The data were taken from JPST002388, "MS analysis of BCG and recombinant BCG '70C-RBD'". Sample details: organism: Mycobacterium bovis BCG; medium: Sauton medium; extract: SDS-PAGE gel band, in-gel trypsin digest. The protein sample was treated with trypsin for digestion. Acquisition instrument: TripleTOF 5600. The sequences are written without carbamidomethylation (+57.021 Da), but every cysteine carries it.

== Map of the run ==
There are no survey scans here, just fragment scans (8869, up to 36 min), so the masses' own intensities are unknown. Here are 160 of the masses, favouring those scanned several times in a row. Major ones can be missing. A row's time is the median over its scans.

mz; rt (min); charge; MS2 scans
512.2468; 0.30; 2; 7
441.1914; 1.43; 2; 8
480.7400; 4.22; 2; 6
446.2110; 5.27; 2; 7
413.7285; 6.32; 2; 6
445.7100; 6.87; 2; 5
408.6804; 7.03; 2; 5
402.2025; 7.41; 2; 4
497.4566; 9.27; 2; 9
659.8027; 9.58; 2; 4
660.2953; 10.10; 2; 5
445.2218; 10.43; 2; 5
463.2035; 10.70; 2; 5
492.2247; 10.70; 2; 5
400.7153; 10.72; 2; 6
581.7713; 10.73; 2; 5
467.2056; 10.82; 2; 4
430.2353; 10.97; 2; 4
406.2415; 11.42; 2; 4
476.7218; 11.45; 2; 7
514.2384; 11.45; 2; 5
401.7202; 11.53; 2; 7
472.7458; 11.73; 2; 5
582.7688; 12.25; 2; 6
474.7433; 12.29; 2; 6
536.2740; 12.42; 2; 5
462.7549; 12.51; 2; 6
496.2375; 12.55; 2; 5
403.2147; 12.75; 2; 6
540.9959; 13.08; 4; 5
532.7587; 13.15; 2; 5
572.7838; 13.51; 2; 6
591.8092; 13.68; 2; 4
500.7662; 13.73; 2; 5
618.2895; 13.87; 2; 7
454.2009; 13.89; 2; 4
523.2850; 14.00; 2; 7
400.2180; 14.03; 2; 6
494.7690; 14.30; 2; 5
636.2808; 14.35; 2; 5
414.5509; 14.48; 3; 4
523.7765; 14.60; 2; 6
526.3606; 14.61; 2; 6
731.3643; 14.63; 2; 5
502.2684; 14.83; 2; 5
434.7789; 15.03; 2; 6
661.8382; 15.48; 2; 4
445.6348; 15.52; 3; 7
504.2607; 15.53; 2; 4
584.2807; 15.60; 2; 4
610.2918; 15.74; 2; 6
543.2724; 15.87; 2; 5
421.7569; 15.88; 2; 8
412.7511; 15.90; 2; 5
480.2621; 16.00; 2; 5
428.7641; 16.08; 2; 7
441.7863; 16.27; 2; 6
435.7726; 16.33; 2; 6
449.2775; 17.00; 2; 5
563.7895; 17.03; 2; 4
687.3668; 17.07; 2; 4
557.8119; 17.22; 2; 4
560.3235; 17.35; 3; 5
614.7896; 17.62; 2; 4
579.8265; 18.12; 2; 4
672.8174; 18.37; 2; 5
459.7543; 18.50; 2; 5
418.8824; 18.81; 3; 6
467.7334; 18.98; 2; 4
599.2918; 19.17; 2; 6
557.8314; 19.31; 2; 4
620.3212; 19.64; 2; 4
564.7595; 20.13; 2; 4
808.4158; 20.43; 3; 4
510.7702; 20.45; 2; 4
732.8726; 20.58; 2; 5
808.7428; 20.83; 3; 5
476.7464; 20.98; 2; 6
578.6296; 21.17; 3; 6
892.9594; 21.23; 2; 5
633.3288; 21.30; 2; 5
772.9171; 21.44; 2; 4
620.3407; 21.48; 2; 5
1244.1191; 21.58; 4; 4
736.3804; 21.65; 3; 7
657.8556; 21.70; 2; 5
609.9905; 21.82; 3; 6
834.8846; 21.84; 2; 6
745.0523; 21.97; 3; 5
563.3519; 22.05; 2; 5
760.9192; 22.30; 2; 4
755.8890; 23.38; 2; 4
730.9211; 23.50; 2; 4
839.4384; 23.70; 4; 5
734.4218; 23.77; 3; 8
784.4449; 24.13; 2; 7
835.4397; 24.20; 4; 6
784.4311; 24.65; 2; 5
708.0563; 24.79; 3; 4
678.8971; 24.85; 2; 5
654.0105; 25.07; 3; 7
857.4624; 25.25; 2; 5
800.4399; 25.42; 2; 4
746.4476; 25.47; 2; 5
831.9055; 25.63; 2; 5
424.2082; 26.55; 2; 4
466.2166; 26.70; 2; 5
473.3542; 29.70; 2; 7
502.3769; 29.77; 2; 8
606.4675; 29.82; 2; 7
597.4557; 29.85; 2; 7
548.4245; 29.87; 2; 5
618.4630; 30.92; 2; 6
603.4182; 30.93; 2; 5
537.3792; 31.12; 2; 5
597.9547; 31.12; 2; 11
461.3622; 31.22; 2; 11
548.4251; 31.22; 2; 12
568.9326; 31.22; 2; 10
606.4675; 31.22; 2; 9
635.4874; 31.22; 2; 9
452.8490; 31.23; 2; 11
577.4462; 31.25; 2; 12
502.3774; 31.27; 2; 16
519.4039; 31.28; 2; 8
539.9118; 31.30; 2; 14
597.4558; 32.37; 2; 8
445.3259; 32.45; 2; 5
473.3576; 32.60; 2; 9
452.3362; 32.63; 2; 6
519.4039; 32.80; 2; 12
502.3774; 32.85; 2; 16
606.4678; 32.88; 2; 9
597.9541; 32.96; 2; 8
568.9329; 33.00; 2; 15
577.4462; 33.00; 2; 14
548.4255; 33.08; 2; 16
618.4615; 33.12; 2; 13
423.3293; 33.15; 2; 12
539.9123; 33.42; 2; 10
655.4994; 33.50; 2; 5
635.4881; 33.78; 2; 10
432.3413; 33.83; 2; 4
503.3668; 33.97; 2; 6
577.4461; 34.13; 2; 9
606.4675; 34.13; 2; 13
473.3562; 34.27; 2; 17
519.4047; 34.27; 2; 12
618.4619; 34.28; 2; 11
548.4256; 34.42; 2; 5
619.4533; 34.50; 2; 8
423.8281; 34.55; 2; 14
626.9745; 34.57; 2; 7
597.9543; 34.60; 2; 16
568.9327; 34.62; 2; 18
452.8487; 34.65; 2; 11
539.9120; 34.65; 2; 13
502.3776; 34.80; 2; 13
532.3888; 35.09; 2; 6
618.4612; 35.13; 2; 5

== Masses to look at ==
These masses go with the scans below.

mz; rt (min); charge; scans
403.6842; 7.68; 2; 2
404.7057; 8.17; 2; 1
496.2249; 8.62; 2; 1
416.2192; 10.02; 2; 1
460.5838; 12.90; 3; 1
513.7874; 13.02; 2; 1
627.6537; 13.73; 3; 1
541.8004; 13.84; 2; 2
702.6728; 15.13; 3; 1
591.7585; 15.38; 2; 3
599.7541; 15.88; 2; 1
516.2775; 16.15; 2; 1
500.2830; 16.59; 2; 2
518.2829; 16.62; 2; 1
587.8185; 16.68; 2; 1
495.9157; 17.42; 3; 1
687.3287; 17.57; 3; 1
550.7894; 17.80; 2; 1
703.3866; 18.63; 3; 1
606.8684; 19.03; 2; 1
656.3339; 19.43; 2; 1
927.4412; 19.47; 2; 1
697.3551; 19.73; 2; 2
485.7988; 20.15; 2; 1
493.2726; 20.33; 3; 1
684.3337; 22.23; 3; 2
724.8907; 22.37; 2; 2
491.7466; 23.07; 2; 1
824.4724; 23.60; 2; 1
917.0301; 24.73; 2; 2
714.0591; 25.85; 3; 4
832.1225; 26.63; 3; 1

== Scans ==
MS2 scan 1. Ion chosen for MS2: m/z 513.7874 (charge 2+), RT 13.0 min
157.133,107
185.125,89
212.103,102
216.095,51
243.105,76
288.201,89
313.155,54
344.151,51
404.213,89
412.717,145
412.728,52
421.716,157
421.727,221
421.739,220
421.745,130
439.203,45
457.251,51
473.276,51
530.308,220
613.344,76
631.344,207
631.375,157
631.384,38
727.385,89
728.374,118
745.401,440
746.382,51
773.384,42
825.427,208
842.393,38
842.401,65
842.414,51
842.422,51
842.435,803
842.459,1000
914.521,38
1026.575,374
Possible sequences: {"IAPNTGNAIR": 0.99}
Assignments: y2 at 288.20, y4 at 473.28, y5 at 530.31, y6 at 631.34, y7 at 745.40, y8 at 842.46, y8²⁺ at 421.73, y9²⁺ at 457.25, y6-H2O at 613.34, y7-H2O at 727.39, y7-NH3 at 728.37, y8-NH3 at 825.43, y8-H2O²⁺ at 412.72, a2 at 157.13, precursor at 1026.58, internal PN at 212.10

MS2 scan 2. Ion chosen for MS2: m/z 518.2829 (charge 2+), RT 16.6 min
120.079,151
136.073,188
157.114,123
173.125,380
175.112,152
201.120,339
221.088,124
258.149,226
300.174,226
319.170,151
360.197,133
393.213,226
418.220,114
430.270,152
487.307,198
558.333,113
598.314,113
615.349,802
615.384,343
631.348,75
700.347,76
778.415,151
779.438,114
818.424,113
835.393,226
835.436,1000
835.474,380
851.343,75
Possible sequences: {"SLGYGAGLAAR": 0.99}
Assignments: y4 at 430.27, y5 at 487.31, y6 at 558.33, y7 at 615.35, y8 at 778.42, y9 at 835.44, y9²⁺ at 418.22, b2 at 201.12, b3 at 258.15, y9-NH3 at 818.42, a2 at 173.13, immonium Y at 136.07

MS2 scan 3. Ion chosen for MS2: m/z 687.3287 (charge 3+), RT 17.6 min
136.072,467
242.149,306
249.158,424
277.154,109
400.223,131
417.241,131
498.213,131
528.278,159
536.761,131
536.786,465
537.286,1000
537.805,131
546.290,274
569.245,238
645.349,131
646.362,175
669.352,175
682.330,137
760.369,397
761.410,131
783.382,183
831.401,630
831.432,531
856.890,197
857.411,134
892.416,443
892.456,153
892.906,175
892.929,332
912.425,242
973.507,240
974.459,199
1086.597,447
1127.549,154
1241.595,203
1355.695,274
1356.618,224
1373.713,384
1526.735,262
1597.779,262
Possible sequences: {"LYADAGLDNSKETIAYCR": 0.99}
Assignments: y3 at 498.21, y4 at 569.25, y5 at 682.33, y6 at 783.38, y7 at 912.43, y9 at 1127.55, y10 at 1241.60, y11 at 1356.62, y13 at 1526.74, y14 at 1597.78, y15²⁺ at 856.89, y16²⁺ at 892.42, b2 at 277.15, a2 at 249.16, internal AGL at 242.15

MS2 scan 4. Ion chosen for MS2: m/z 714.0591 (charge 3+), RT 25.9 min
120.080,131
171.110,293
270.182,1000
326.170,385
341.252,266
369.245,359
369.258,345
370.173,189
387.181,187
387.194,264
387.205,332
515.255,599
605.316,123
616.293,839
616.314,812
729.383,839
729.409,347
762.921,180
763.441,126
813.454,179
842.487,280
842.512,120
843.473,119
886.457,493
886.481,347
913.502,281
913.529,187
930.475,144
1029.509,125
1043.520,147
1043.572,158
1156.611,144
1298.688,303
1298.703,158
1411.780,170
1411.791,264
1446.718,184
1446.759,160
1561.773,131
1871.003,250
Possible sequences: {"AVVVPLDPTSTFALITQPDR": 0.99}
Assignments: y3 at 387.19, y4 at 515.26, y5 at 616.31, y6 at 729.38, y7 at 842.49, y8 at 913.50, y13 at 1446.76, y14 at 1561.77, y16²⁺ at 886.46, y17 at 1871.00, b2 at 171.11, b3 at 270.18, b4 at 369.25, b13 at 1298.70, b14 at 1411.78, y3-NH3 at 370.17, y9-NH3 at 1043.57, a4 at 341.25, internal PLD at 326.17, immonium F at 120.08

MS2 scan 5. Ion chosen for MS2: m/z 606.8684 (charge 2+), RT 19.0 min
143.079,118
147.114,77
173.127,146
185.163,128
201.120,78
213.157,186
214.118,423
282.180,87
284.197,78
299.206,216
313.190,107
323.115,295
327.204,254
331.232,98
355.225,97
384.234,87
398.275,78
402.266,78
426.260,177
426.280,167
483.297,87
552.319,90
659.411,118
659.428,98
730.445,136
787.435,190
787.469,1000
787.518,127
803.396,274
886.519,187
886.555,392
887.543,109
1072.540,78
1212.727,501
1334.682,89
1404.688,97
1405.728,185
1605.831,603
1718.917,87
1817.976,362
Possible sequences: {"AAALVGAGVTALAK": 0.99}
Assignments: y1 at 147.11, y3 at 331.23, y4 at 402.27, y7 at 659.41, y8 at 730.45, y9 at 787.47, y10 at 886.52, b2 at 143.08, b3 at 214.12, b4 at 327.20, b6 at 483.30, y2-NH3 at 201.12, a4 at 299.21, precursor at 1212.73, internal ALV at 284.20

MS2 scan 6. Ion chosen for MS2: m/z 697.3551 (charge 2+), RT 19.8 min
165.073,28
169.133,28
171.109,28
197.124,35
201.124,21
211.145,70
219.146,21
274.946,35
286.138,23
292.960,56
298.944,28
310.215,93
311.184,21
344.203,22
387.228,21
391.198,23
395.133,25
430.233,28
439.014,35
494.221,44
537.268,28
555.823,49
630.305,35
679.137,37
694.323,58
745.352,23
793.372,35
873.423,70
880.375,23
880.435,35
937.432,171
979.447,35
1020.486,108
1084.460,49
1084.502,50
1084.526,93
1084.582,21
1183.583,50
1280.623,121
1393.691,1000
Possible sequences: {"LPVFGSVAEAM[Oxidation]EK": 0.99}
Assignments: y4 at 494.22, y7 at 793.37, y9 at 937.43, y10 at 1084.50, y11 at 1183.58, y12 at 1280.62, b2 at 211.15, b3 at 310.22, y4-CH4SO at 430.23, internal VFGS at 391.20

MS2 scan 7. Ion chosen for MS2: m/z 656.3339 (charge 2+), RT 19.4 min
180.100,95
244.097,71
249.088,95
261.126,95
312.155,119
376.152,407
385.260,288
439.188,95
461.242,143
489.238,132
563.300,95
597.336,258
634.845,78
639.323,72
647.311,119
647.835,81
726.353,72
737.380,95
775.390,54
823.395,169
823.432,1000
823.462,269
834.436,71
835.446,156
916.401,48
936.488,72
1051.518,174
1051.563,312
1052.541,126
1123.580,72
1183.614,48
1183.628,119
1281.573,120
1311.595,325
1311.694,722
Possible sequences: {"LM[Oxidation]DLPEPDLPR": 0.99}
Assignments: y3 at 385.26, y5 at 597.34, y7 at 823.43, b2 at 261.13, b3 at 376.15, b4 at 489.24, b3-CH4SO at 312.16, a4 at 461.24

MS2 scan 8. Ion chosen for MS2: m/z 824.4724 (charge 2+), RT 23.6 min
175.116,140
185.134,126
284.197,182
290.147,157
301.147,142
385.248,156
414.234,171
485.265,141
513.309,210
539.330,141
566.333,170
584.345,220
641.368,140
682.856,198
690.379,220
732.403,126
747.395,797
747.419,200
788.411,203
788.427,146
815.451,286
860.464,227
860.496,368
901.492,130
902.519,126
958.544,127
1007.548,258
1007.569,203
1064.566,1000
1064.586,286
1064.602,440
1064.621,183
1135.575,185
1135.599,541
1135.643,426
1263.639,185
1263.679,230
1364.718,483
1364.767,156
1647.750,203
Possible sequences: not identified

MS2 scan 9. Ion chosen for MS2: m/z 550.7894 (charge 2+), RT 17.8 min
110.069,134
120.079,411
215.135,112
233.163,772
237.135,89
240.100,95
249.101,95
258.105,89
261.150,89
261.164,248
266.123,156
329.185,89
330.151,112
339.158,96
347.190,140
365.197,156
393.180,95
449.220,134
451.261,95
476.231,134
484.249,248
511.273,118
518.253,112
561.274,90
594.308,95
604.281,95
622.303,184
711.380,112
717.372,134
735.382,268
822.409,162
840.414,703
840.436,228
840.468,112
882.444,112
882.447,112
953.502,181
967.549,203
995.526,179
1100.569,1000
Possible sequences: {"FLEQVHQLS": 0.99}
Assignments: y3 at 347.19, y4 at 484.25, y6 at 711.38, y7 at 840.41, y8 at 953.50, b2 at 261.16, b4 at 518.25, b7 at 882.45, b8 at 995.53, y3-H2O at 329.19, y7-H2O at 822.41, a2 at 233.16, precursor at 1100.57, internal VH at 237.14, internal HQ at 266.12, immonium H at 110.07, immonium F at 120.08

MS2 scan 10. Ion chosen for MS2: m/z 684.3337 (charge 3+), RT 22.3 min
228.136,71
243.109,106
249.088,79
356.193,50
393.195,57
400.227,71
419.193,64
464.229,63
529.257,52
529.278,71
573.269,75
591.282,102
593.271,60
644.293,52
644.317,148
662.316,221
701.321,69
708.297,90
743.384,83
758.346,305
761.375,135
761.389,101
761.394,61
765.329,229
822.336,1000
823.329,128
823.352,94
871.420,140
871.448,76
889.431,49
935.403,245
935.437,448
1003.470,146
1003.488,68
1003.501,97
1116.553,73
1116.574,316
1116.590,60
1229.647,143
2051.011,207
Possible sequences: {"TM[Oxidation]VATAAVQNLLGGDEAM[Oxidation]AR": 0.99}
Assignments: y3 at 393.20, y4 at 464.23, y5 at 593.27, y6 at 708.30, y7 at 765.33, y8 at 822.34, y9 at 935.44, b2 at 249.09, b4 at 419.19, b6 at 591.28, b7 at 662.32, b8 at 761.39, b9 at 889.43, b10 at 1003.49, b11 at 1116.57, b12 at 1229.65, y4-CH4SO at 400.23, y7-CH4SO at 701.32, y8-CH4SO at 758.35, b6-H2O at 573.27, b7-H2O at 644.32, b8-H2O at 743.38, b9-H2O at 871.45, internal VQ at 228.14, internal QN at 243.11, internal QNL at 356.19

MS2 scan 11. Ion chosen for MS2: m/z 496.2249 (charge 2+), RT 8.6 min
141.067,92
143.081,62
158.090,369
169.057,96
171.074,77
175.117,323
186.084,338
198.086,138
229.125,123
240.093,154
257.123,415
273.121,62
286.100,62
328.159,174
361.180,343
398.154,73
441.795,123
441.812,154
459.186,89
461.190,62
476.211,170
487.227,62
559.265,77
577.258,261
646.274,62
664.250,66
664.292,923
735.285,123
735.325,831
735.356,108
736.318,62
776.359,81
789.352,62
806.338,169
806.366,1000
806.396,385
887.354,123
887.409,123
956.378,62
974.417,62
Possible sequences: {"NAAASTDADR": 0.99}
Assignments: y1 at 175.12, y3 at 361.18, y4 at 476.21, y5 at 577.26, y6 at 664.29, y7 at 735.33, y8 at 806.37, b2 at 186.08, b3 at 257.12, b4 at 328.16, y2-NH3 at 273.12, y4-NH3 at 459.19, y6-H2O at 646.27, y8-NH3 at 789.35, a2 at 158.09, precursor-H2O²⁺ at 487.23, internal AA at 143.08

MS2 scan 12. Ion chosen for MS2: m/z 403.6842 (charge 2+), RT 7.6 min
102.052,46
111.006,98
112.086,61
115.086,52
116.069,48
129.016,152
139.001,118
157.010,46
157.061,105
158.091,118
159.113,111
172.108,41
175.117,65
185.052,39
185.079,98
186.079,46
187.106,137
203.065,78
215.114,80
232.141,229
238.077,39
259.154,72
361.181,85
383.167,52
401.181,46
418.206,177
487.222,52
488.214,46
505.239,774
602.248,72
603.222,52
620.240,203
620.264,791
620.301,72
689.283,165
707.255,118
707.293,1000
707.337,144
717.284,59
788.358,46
Possible sequences: {"VSDSGEGR": 0.99}
Assignments: y1 at 175.12, y2 at 232.14, y3 at 361.18, y4 at 418.21, y5 at 505.24, y6 at 620.26, y7 at 707.29, b2 at 187.11, y1-NH3 at 158.09, y2-NH3 at 215.11, y4-NH3 at 401.18, y5-H2O at 487.22, y5-NH3 at 488.21, y6-H2O at 602.25, y7-H2O at 689.28, a2 at 159.11, internal SD at 203.07, immonium R-NH3 at 112.09

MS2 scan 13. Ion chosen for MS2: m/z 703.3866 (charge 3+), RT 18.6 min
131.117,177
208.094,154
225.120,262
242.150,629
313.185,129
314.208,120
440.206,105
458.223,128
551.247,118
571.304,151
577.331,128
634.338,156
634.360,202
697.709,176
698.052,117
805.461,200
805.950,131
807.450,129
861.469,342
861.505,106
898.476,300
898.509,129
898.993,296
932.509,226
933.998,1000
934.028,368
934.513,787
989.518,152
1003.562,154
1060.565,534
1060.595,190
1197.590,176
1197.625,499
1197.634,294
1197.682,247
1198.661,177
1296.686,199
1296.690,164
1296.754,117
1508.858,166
Possible sequences: {"LQAGETVLVHGAAGGIGTSTLR": 0.99}
Assignments: y5 at 577.33, y6 at 634.36, y9 at 861.47, y10 at 932.51, y11 at 1003.56, y12 at 1060.57, y13 at 1197.63, y14 at 1296.69, y16 at 1508.86, y17²⁺ at 805.46, y19²⁺ at 898.48, y20²⁺ at 934.00, b2 at 242.15, b3 at 313.19, y21-NH3²⁺ at 989.52, b2-NH3 at 225.12, precursor-NH3³⁺ at 697.71, internal TVL at 314.21

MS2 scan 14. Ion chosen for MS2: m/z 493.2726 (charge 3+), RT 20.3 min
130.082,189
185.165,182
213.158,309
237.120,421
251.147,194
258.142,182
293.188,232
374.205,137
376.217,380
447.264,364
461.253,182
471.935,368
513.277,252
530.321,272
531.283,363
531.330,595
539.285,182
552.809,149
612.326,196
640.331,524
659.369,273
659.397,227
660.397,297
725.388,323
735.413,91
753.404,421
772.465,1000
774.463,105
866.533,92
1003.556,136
Possible sequences: {"M[Oxidation]LLHTILTYTQK": 0.99}
Assignments: y3 at 376.22, y4 at 539.29, y5 at 640.33, y6 at 753.40, y9²⁺ at 552.81, b3 at 374.21, b5 at 612.33, b6 at 725.39, y2-NH3 at 258.14, y6-H2O at 735.41

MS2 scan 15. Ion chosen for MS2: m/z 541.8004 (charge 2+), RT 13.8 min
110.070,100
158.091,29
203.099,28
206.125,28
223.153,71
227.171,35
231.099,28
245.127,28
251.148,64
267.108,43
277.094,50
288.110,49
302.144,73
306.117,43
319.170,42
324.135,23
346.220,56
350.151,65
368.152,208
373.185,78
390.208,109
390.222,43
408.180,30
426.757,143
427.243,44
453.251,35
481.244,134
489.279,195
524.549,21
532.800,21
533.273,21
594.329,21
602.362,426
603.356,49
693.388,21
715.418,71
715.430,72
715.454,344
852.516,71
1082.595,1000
Possible sequences: {"TEHLLVAGSR": 0.99}
Assignments: y3 at 319.17, y4 at 390.21, y5 at 489.28, y6 at 602.36, y7 at 715.45, y8 at 852.52, y8²⁺ at 426.76, b2 at 231.10, b3 at 368.15, b4 at 481.24, b5 at 594.33, b6 at 693.39, y1-NH3 at 158.09, y2-NH3 at 245.13, y3-NH3 at 302.14, y4-NH3 at 373.19, b3-H2O at 350.15, a2 at 203.10, precursor-H2O²⁺ at 532.80, precursor at 1082.60, internal EH at 267.11, immonium H at 110.07

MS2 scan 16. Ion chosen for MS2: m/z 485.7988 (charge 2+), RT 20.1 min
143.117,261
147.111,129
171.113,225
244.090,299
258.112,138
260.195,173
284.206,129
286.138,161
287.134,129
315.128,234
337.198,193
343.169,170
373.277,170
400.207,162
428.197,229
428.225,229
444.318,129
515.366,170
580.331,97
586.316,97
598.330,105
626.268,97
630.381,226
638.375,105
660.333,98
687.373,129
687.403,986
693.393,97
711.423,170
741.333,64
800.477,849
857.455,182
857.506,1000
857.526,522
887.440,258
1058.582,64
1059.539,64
Possible sequences: {"LGLGDAALIK": 0.99}
Assignments: y1 at 147.11, y2 at 260.20, y3 at 373.28, y4 at 444.32, y6 at 630.38, y7 at 687.40, y8 at 800.48, y9 at 857.51, b2 at 171.11, b7 at 598.33, b8-H2O at 693.39, a2 at 143.12, internal GDA at 244.09, internal LGD at 286.14, internal GDAA at 315.13

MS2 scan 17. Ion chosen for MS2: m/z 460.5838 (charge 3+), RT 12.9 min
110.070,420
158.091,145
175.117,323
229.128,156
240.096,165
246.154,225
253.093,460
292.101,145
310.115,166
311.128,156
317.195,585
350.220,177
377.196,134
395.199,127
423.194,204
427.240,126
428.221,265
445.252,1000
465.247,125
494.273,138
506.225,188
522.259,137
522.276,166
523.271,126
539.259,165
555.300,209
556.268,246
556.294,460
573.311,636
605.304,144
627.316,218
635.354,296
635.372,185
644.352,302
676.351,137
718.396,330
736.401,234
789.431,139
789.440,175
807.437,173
Possible sequences: {"LVHDGLTAQQAAR": 0.99}
Assignments: y1 at 175.12, y2 at 246.15, y3 at 317.20, y4 at 445.25, y5 at 573.31, y6 at 644.35, b3 at 350.22, b4 at 465.25, b5 at 522.26, b6 at 635.35, b7 at 736.40, b8 at 807.44, y1-NH3 at 158.09, y2-NH3 at 229.13, y4-H2O at 427.24, y4-NH3 at 428.22, y5-NH3 at 556.29, y6-NH3 at 627.32, b7-H2O at 718.40, b8-H2O at 789.43, b10-H2O²⁺ at 523.27, a5 at 494.27, internal HD at 253.09, internal HDG at 310.12, immonium H at 110.07

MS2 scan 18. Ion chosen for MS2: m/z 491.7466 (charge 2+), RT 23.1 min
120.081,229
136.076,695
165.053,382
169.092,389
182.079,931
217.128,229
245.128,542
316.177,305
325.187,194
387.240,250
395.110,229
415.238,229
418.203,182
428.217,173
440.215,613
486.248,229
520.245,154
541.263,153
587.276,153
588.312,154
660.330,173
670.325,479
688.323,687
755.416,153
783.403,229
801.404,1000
Possible sequences: {"FPAVGDTLY": 0.98}
Assignments: y1 at 182.08, b2 at 245.13, b6 at 587.28, b7 at 688.32, b8 at 801.40, b8-H2O at 783.40, a7 at 660.33, internal PAVG at 325.19, immonium F at 120.08, immonium Y at 136.08

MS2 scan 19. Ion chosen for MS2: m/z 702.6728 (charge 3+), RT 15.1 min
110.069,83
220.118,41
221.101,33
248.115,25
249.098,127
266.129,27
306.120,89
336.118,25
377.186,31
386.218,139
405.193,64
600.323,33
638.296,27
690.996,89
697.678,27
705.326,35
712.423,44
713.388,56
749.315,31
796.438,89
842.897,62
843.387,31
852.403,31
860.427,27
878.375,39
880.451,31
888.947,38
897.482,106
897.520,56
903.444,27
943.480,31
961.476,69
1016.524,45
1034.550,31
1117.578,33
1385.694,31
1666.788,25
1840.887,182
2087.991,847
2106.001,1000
Possible sequences: {"QHGVTDEQLHTM[Oxidation]LVDNPR": 0.90}
Assignments: y3 at 386.22, y6 at 713.39, y7 at 860.43, y8 at 961.48, y14²⁺ at 842.90, y16 at 1840.89, b2 at 266.13, b6 at 638.30, y7-NH3 at 843.39, y8-CH4SO at 897.48, y8-H2O at 943.48, y14-H2O at 1666.79, b2-H2O at 248.12, b2-NH3 at 249.10, b3-NH3 at 306.12, b4-NH3 at 405.19, b7-H2O at 749.32, b8-NH3 at 878.38, b15-NH3²⁺ at 852.40, precursor at 2106.00, immonium H at 110.07

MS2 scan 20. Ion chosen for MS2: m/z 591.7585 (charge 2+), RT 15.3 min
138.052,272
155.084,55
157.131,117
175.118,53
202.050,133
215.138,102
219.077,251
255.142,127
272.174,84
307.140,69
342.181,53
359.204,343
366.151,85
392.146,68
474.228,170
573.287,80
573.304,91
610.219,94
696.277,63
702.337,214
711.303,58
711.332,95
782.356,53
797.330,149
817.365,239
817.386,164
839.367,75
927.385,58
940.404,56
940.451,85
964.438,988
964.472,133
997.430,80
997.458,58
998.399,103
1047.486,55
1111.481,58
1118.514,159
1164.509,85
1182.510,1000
Possible sequences: {"AM[Oxidation]FDEVDSPR": 0.99}
Assignments: y1 at 175.12, y2 at 272.17, y3 at 359.20, y4 at 474.23, y5 at 573.30, y6 at 702.34, y7 at 817.37, y8 at 964.44, y9 at 1111.48, b2 at 219.08, b3 at 366.15, b5 at 610.22, y2-NH3 at 255.14, y3-NH3 at 342.18, precursor at 1182.51, internal FDE at 392.15

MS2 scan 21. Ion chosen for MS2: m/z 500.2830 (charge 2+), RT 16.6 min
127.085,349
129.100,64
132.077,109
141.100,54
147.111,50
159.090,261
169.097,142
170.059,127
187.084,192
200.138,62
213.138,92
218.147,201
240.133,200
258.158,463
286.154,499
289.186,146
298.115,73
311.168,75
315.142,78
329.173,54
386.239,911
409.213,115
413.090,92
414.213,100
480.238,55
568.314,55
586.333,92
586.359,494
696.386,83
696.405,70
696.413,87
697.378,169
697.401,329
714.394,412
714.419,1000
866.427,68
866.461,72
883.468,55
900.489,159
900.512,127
Possible sequences: {"VWQSLPAAK": 0.99}
Assignments: y1 at 147.11, y2 at 218.15, y3 at 289.19, y4 at 386.24, y6 at 586.36, y7 at 714.42, y8 at 900.49, b2 at 286.15, b3 at 414.21, y2-H2O at 200.14, y7-H2O at 696.41, y7-NH3 at 697.38, y8-NH3 at 883.47, a2 at 258.16, internal PA-CO at 141.10, internal PA at 169.10, internal PAA at 240.13, internal WQ at 315.14, immonium W at 159.09

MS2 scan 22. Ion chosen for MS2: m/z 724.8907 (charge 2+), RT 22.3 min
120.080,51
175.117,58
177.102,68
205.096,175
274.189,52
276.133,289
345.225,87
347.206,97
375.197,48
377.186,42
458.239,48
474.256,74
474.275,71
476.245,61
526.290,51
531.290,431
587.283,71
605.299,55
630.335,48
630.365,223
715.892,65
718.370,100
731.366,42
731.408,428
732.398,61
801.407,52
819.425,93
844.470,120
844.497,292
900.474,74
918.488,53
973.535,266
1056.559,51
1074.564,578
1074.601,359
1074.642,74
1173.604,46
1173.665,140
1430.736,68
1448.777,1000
Possible sequences: {"GFAVTELTVGEAVR": 0.99}
Assignments: y1 at 175.12, y2 at 274.19, y3 at 345.23, y4 at 474.28, y5 at 531.29, y6 at 630.37, y7 at 731.41, y8 at 844.50, y9 at 973.54, y10 at 1074.56, y11 at 1173.67, b2 at 205.10, b3 at 276.13, b4 at 375.20, b5 at 476.25, b6 at 605.30, b7 at 718.37, b8 at 819.43, b9 at 918.49, y10-H2O at 1056.56, b5-H2O at 458.24, b6-H2O at 587.28, b8-H2O at 801.41, b9-H2O at 900.47, a2 at 177.10, a4 at 347.21, precursor-H2O²⁺ at 715.89, precursor at 1448.78, immonium F at 120.08

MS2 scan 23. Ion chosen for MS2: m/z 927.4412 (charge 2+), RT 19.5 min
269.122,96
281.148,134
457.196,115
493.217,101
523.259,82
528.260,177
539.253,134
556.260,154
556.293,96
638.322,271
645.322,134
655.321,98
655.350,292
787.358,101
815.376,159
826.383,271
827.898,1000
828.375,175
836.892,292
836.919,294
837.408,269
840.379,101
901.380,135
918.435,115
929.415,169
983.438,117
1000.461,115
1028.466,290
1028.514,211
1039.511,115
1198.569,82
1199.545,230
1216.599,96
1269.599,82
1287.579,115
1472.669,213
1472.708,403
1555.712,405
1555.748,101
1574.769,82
Possible sequences: {"VGNADVVCGGVSTANATVY": 0.99}
Assignments: y2 at 281.15, y6 at 638.32, y8 at 826.38, y11 at 1039.51, y12 at 1199.55, b5 at 457.20, b7 at 655.35, b8 at 815.38, b10 at 929.42, b11 at 1028.47, b14 at 1287.58, b16 at 1472.67, b6-NH3 at 539.25, b13-H2O at 1198.57, b14-H2O at 1269.60, b17-H2O at 1555.71, precursor-H2O²⁺ at 918.44

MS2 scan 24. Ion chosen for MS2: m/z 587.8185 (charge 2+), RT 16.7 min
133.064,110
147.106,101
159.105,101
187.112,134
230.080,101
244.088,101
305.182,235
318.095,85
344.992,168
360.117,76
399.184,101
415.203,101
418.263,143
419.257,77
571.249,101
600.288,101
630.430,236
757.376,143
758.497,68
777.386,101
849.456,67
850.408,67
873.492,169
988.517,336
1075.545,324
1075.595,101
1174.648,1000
Possible sequences: {"VSDDQIVLSAK": 0.99}
Assignments: y3 at 305.18, y4 at 418.26, y6 at 630.43, y8 at 873.49, y9 at 988.52, y10 at 1075.55, b7 at 757.38

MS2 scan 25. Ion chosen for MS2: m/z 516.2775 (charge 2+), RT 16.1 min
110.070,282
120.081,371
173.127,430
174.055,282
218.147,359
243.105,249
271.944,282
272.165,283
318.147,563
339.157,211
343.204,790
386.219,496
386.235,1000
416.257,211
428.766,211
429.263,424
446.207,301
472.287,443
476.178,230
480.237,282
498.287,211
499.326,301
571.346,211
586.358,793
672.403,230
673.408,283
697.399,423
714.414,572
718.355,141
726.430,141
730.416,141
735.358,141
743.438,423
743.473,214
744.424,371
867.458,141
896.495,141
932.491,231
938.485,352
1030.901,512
Compared with scan 21, the neutral mass is about 31.99 Da heavier. Shared peaks include scan 21's y2, y4, y6 and y7. Shifted by that mass: scan 21's b2 to 318.15, b3 to 446.21, y8 to 932.49.
Possible sequences: {"VW[Dioxidation]QSLPAAK": 0.90}
Assignments: y2 at 218.15, y4 at 386.24, y5 at 499.33, y6 at 586.36, y7 at 714.41, y8 at 932.49, b2 at 318.15, b3 at 446.21, y3-NH3 at 272.17, y7-NH3 at 697.40

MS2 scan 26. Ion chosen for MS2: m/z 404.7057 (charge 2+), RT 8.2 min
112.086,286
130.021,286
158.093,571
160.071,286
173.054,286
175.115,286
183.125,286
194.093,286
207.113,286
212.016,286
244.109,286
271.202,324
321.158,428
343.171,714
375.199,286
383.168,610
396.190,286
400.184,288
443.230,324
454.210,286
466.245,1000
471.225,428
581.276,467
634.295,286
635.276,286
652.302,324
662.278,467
Possible sequences: {"RADGAYR": 0.99}
Assignments: y4 at 466.25, y5 at 581.28, y6 at 652.30, b3 at 343.17, b5 at 471.23, b6 at 634.30, y1-NH3 at 158.09, y2-NH3 at 321.16, y6-NH3 at 635.28, b4-NH3 at 383.17, b5-NH3 at 454.21, precursor-NH3²⁺ at 396.19, internal DG at 173.05, immonium R-NH3 at 112.09

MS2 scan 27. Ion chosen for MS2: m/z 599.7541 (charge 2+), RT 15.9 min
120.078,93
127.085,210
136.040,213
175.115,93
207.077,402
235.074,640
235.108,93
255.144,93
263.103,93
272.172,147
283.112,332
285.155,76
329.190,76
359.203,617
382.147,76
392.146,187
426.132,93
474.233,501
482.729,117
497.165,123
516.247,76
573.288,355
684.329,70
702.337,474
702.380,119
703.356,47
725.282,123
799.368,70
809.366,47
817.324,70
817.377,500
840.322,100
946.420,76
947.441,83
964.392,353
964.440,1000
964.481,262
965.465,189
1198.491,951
Relative to scan 20, the neutral mass is about 15.99 Da heavier. The peaks in common include that scan's y2, y3, y4, y6, y7 and y8. Shifted by that mass: scan 20's b2 to 235.07, b3 to 382.15.
Possible sequences: {"AM[Dioxidation]FDEVDSPR": 0.90}
Assignments: y2 at 272.17, y3 at 359.20, y4 at 474.23, y5 at 573.29, y6 at 702.34, y7 at 817.38, y8 at 964.44, y8²⁺ at 482.73, b2 at 235.07, b3 at 382.15, b4 at 497.17, b6 at 725.28, b7 at 840.32, y2-NH3 at 255.14, y6-H2O at 684.33, y7-H2O at 799.37, y8-H2O at 946.42, a2 at 207.08, internal FD-CO at 235.11, internal FD at 263.10, internal FDE at 392.15, internal M[Dioxidation]FD at 426.13, immonium F at 120.08

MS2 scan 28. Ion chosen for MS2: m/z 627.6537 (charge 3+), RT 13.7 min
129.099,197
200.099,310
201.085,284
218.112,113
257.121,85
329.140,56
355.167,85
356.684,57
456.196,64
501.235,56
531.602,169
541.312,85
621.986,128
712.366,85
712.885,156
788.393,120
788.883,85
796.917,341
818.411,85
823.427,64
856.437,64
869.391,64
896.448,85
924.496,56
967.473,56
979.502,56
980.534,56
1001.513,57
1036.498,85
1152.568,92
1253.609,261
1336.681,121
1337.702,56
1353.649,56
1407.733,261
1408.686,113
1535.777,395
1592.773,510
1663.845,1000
Possible sequences: {"AGKPEQTLVRPDDQGAQA": 0.90}
Assignments: y2 at 218.11, b7 at 712.37, b7²⁺ at 356.68, b13 at 1407.73, b14 at 1535.78, b15 at 1592.77, b15²⁺ at 796.92, b16 at 1663.85, b17²⁺ at 896.45, y2-NH3 at 201.09, y4-NH3 at 329.14, y11-NH3 at 1152.57, y12-NH3 at 1253.61, b15-NH3²⁺ at 788.39, b16-H2O²⁺ at 823.43, precursor-NH3³⁺ at 621.99

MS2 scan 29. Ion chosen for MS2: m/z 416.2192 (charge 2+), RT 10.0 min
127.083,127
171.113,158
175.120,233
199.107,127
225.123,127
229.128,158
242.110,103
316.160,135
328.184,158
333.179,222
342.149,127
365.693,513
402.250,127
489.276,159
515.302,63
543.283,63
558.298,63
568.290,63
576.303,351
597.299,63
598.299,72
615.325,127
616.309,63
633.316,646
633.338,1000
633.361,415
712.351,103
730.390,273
Possible sequences: {"TPGSGVSAR": 0.99}
Assignments: y1 at 175.12, y5 at 489.28, y6 at 576.30, y7 at 633.34, y8 at 730.39, y8²⁺ at 365.69, b2 at 199.11, y2-NH3 at 229.13, y3-NH3 at 316.16, y6-H2O at 558.30, y7-H2O at 615.33, y7-NH3 at 616.31, a2 at 171.11

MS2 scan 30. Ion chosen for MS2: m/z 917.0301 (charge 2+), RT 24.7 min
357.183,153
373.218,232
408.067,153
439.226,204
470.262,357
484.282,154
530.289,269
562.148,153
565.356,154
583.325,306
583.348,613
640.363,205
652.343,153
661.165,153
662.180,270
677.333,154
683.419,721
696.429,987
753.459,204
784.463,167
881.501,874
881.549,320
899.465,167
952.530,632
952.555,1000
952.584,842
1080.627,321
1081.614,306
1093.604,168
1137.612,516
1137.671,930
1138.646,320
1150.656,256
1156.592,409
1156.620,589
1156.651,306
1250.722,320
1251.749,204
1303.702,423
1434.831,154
Possible sequences: {"DLVAALIGQPATPQALVR": 0.90}
Assignments: y6 at 683.42, y7 at 784.46, y9 at 952.56, y10 at 1080.63, y12 at 1250.72, y14 at 1434.83, b5 at 470.26, b6 at 583.35, b7 at 696.43, b8 at 753.46, b9 at 881.50, b12 at 1150.66

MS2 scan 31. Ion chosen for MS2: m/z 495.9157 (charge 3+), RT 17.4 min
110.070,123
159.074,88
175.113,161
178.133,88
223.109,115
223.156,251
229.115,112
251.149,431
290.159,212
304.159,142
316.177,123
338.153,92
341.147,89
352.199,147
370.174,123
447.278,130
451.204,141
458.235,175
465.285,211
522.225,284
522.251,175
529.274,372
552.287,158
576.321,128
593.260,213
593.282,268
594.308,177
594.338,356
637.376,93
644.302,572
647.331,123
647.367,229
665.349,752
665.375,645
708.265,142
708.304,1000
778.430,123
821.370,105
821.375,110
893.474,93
Possible sequences: {"HLTIEAIDAAM[Oxidation]ER": 0.99}
Assignments: y2 at 304.16, y3 at 451.20, y4 at 522.23, y5 at 593.28, y6 at 708.30, y7 at 821.38, b2 at 251.15, b3 at 352.20, b4 at 465.29, b6 at 665.38, b8 at 893.47, y4-CH4SO at 458.24, y5-CH4SO at 529.27, y6-CH4SO at 644.30, b4-H2O at 447.28, b5-H2O at 576.32, a2 at 223.16, immonium H at 110.07

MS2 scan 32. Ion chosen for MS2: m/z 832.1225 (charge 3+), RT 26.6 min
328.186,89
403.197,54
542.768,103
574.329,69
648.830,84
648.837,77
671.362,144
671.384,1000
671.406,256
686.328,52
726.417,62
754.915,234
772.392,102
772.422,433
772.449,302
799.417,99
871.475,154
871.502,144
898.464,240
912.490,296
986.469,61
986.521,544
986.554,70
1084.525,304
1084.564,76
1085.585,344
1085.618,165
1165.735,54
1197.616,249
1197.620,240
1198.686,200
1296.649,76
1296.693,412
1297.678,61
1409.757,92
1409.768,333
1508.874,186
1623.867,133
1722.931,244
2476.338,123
Possible sequences: {"LAAM[Oxidation]APDLVGELVLVDVTPSALQR": 0.99}
Assignments: y5 at 574.33, y6 at 671.38, y7 at 772.42, y8 at 871.50, y9 at 986.52, y10 at 1085.59, y11 at 1198.69, b4 at 403.20, b7 at 686.33, b8 at 799.42, b9 at 898.46, b11 at 1084.53, b12 at 1197.62, b13 at 1296.69, b14 at 1409.77, b16 at 1623.87, b17 at 1722.93, internal DLV at 328.19

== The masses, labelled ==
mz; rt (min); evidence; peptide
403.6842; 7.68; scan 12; VSDSGEGR
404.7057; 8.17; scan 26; RADGAYR
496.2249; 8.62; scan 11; NAAASTDADR
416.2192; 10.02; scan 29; TPGSGVSAR
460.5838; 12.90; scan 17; LVHDGLTAQQAAR
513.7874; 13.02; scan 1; IAPNTGNAIR
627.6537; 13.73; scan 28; AGKPEQTLVRPDDQGAQA
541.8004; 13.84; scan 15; TEHLLVAGSR
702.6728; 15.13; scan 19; QHGVTDEQLHTM[Oxidation]LVDNPR
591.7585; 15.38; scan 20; AM[Oxidation]FDEVDSPR
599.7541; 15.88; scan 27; AM[Dioxidation]FDEVDSPR
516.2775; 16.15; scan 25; VW[Dioxidation]QSLPAAK
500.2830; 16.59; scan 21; VWQSLPAAK
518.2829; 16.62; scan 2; SLGYGAGLAAR
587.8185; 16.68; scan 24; VSDDQIVLSAK
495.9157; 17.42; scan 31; HLTIEAIDAAM[Oxidation]ER
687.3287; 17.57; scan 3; LYADAGLDNSKETIAYCR
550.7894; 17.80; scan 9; FLEQVHQLS
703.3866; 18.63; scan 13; LQAGETVLVHGAAGGIGTSTLR
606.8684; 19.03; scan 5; AAALVGAGVTALAK
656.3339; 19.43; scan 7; LM[Oxidation]DLPEPDLPR
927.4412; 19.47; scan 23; VGNADVVCGGVSTANATVY
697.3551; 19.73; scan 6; LPVFGSVAEAM[Oxidation]EK
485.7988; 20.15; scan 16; LGLGDAALIK
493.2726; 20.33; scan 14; M[Oxidation]LLHTILTYTQK
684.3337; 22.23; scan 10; TM[Oxidation]VATAAVQNLLGGDEAM[Oxidation]AR
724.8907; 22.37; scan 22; GFAVTELTVGEAVR
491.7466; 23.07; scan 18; FPAVGDTLY
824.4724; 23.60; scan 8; unknown
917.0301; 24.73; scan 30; DLVAALIGQPATPQALVR
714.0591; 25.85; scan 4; AVVVPLDPTSTFALITQPDR
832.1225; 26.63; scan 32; LAAM[Oxidation]APDLVGELVLVDVTPSALQR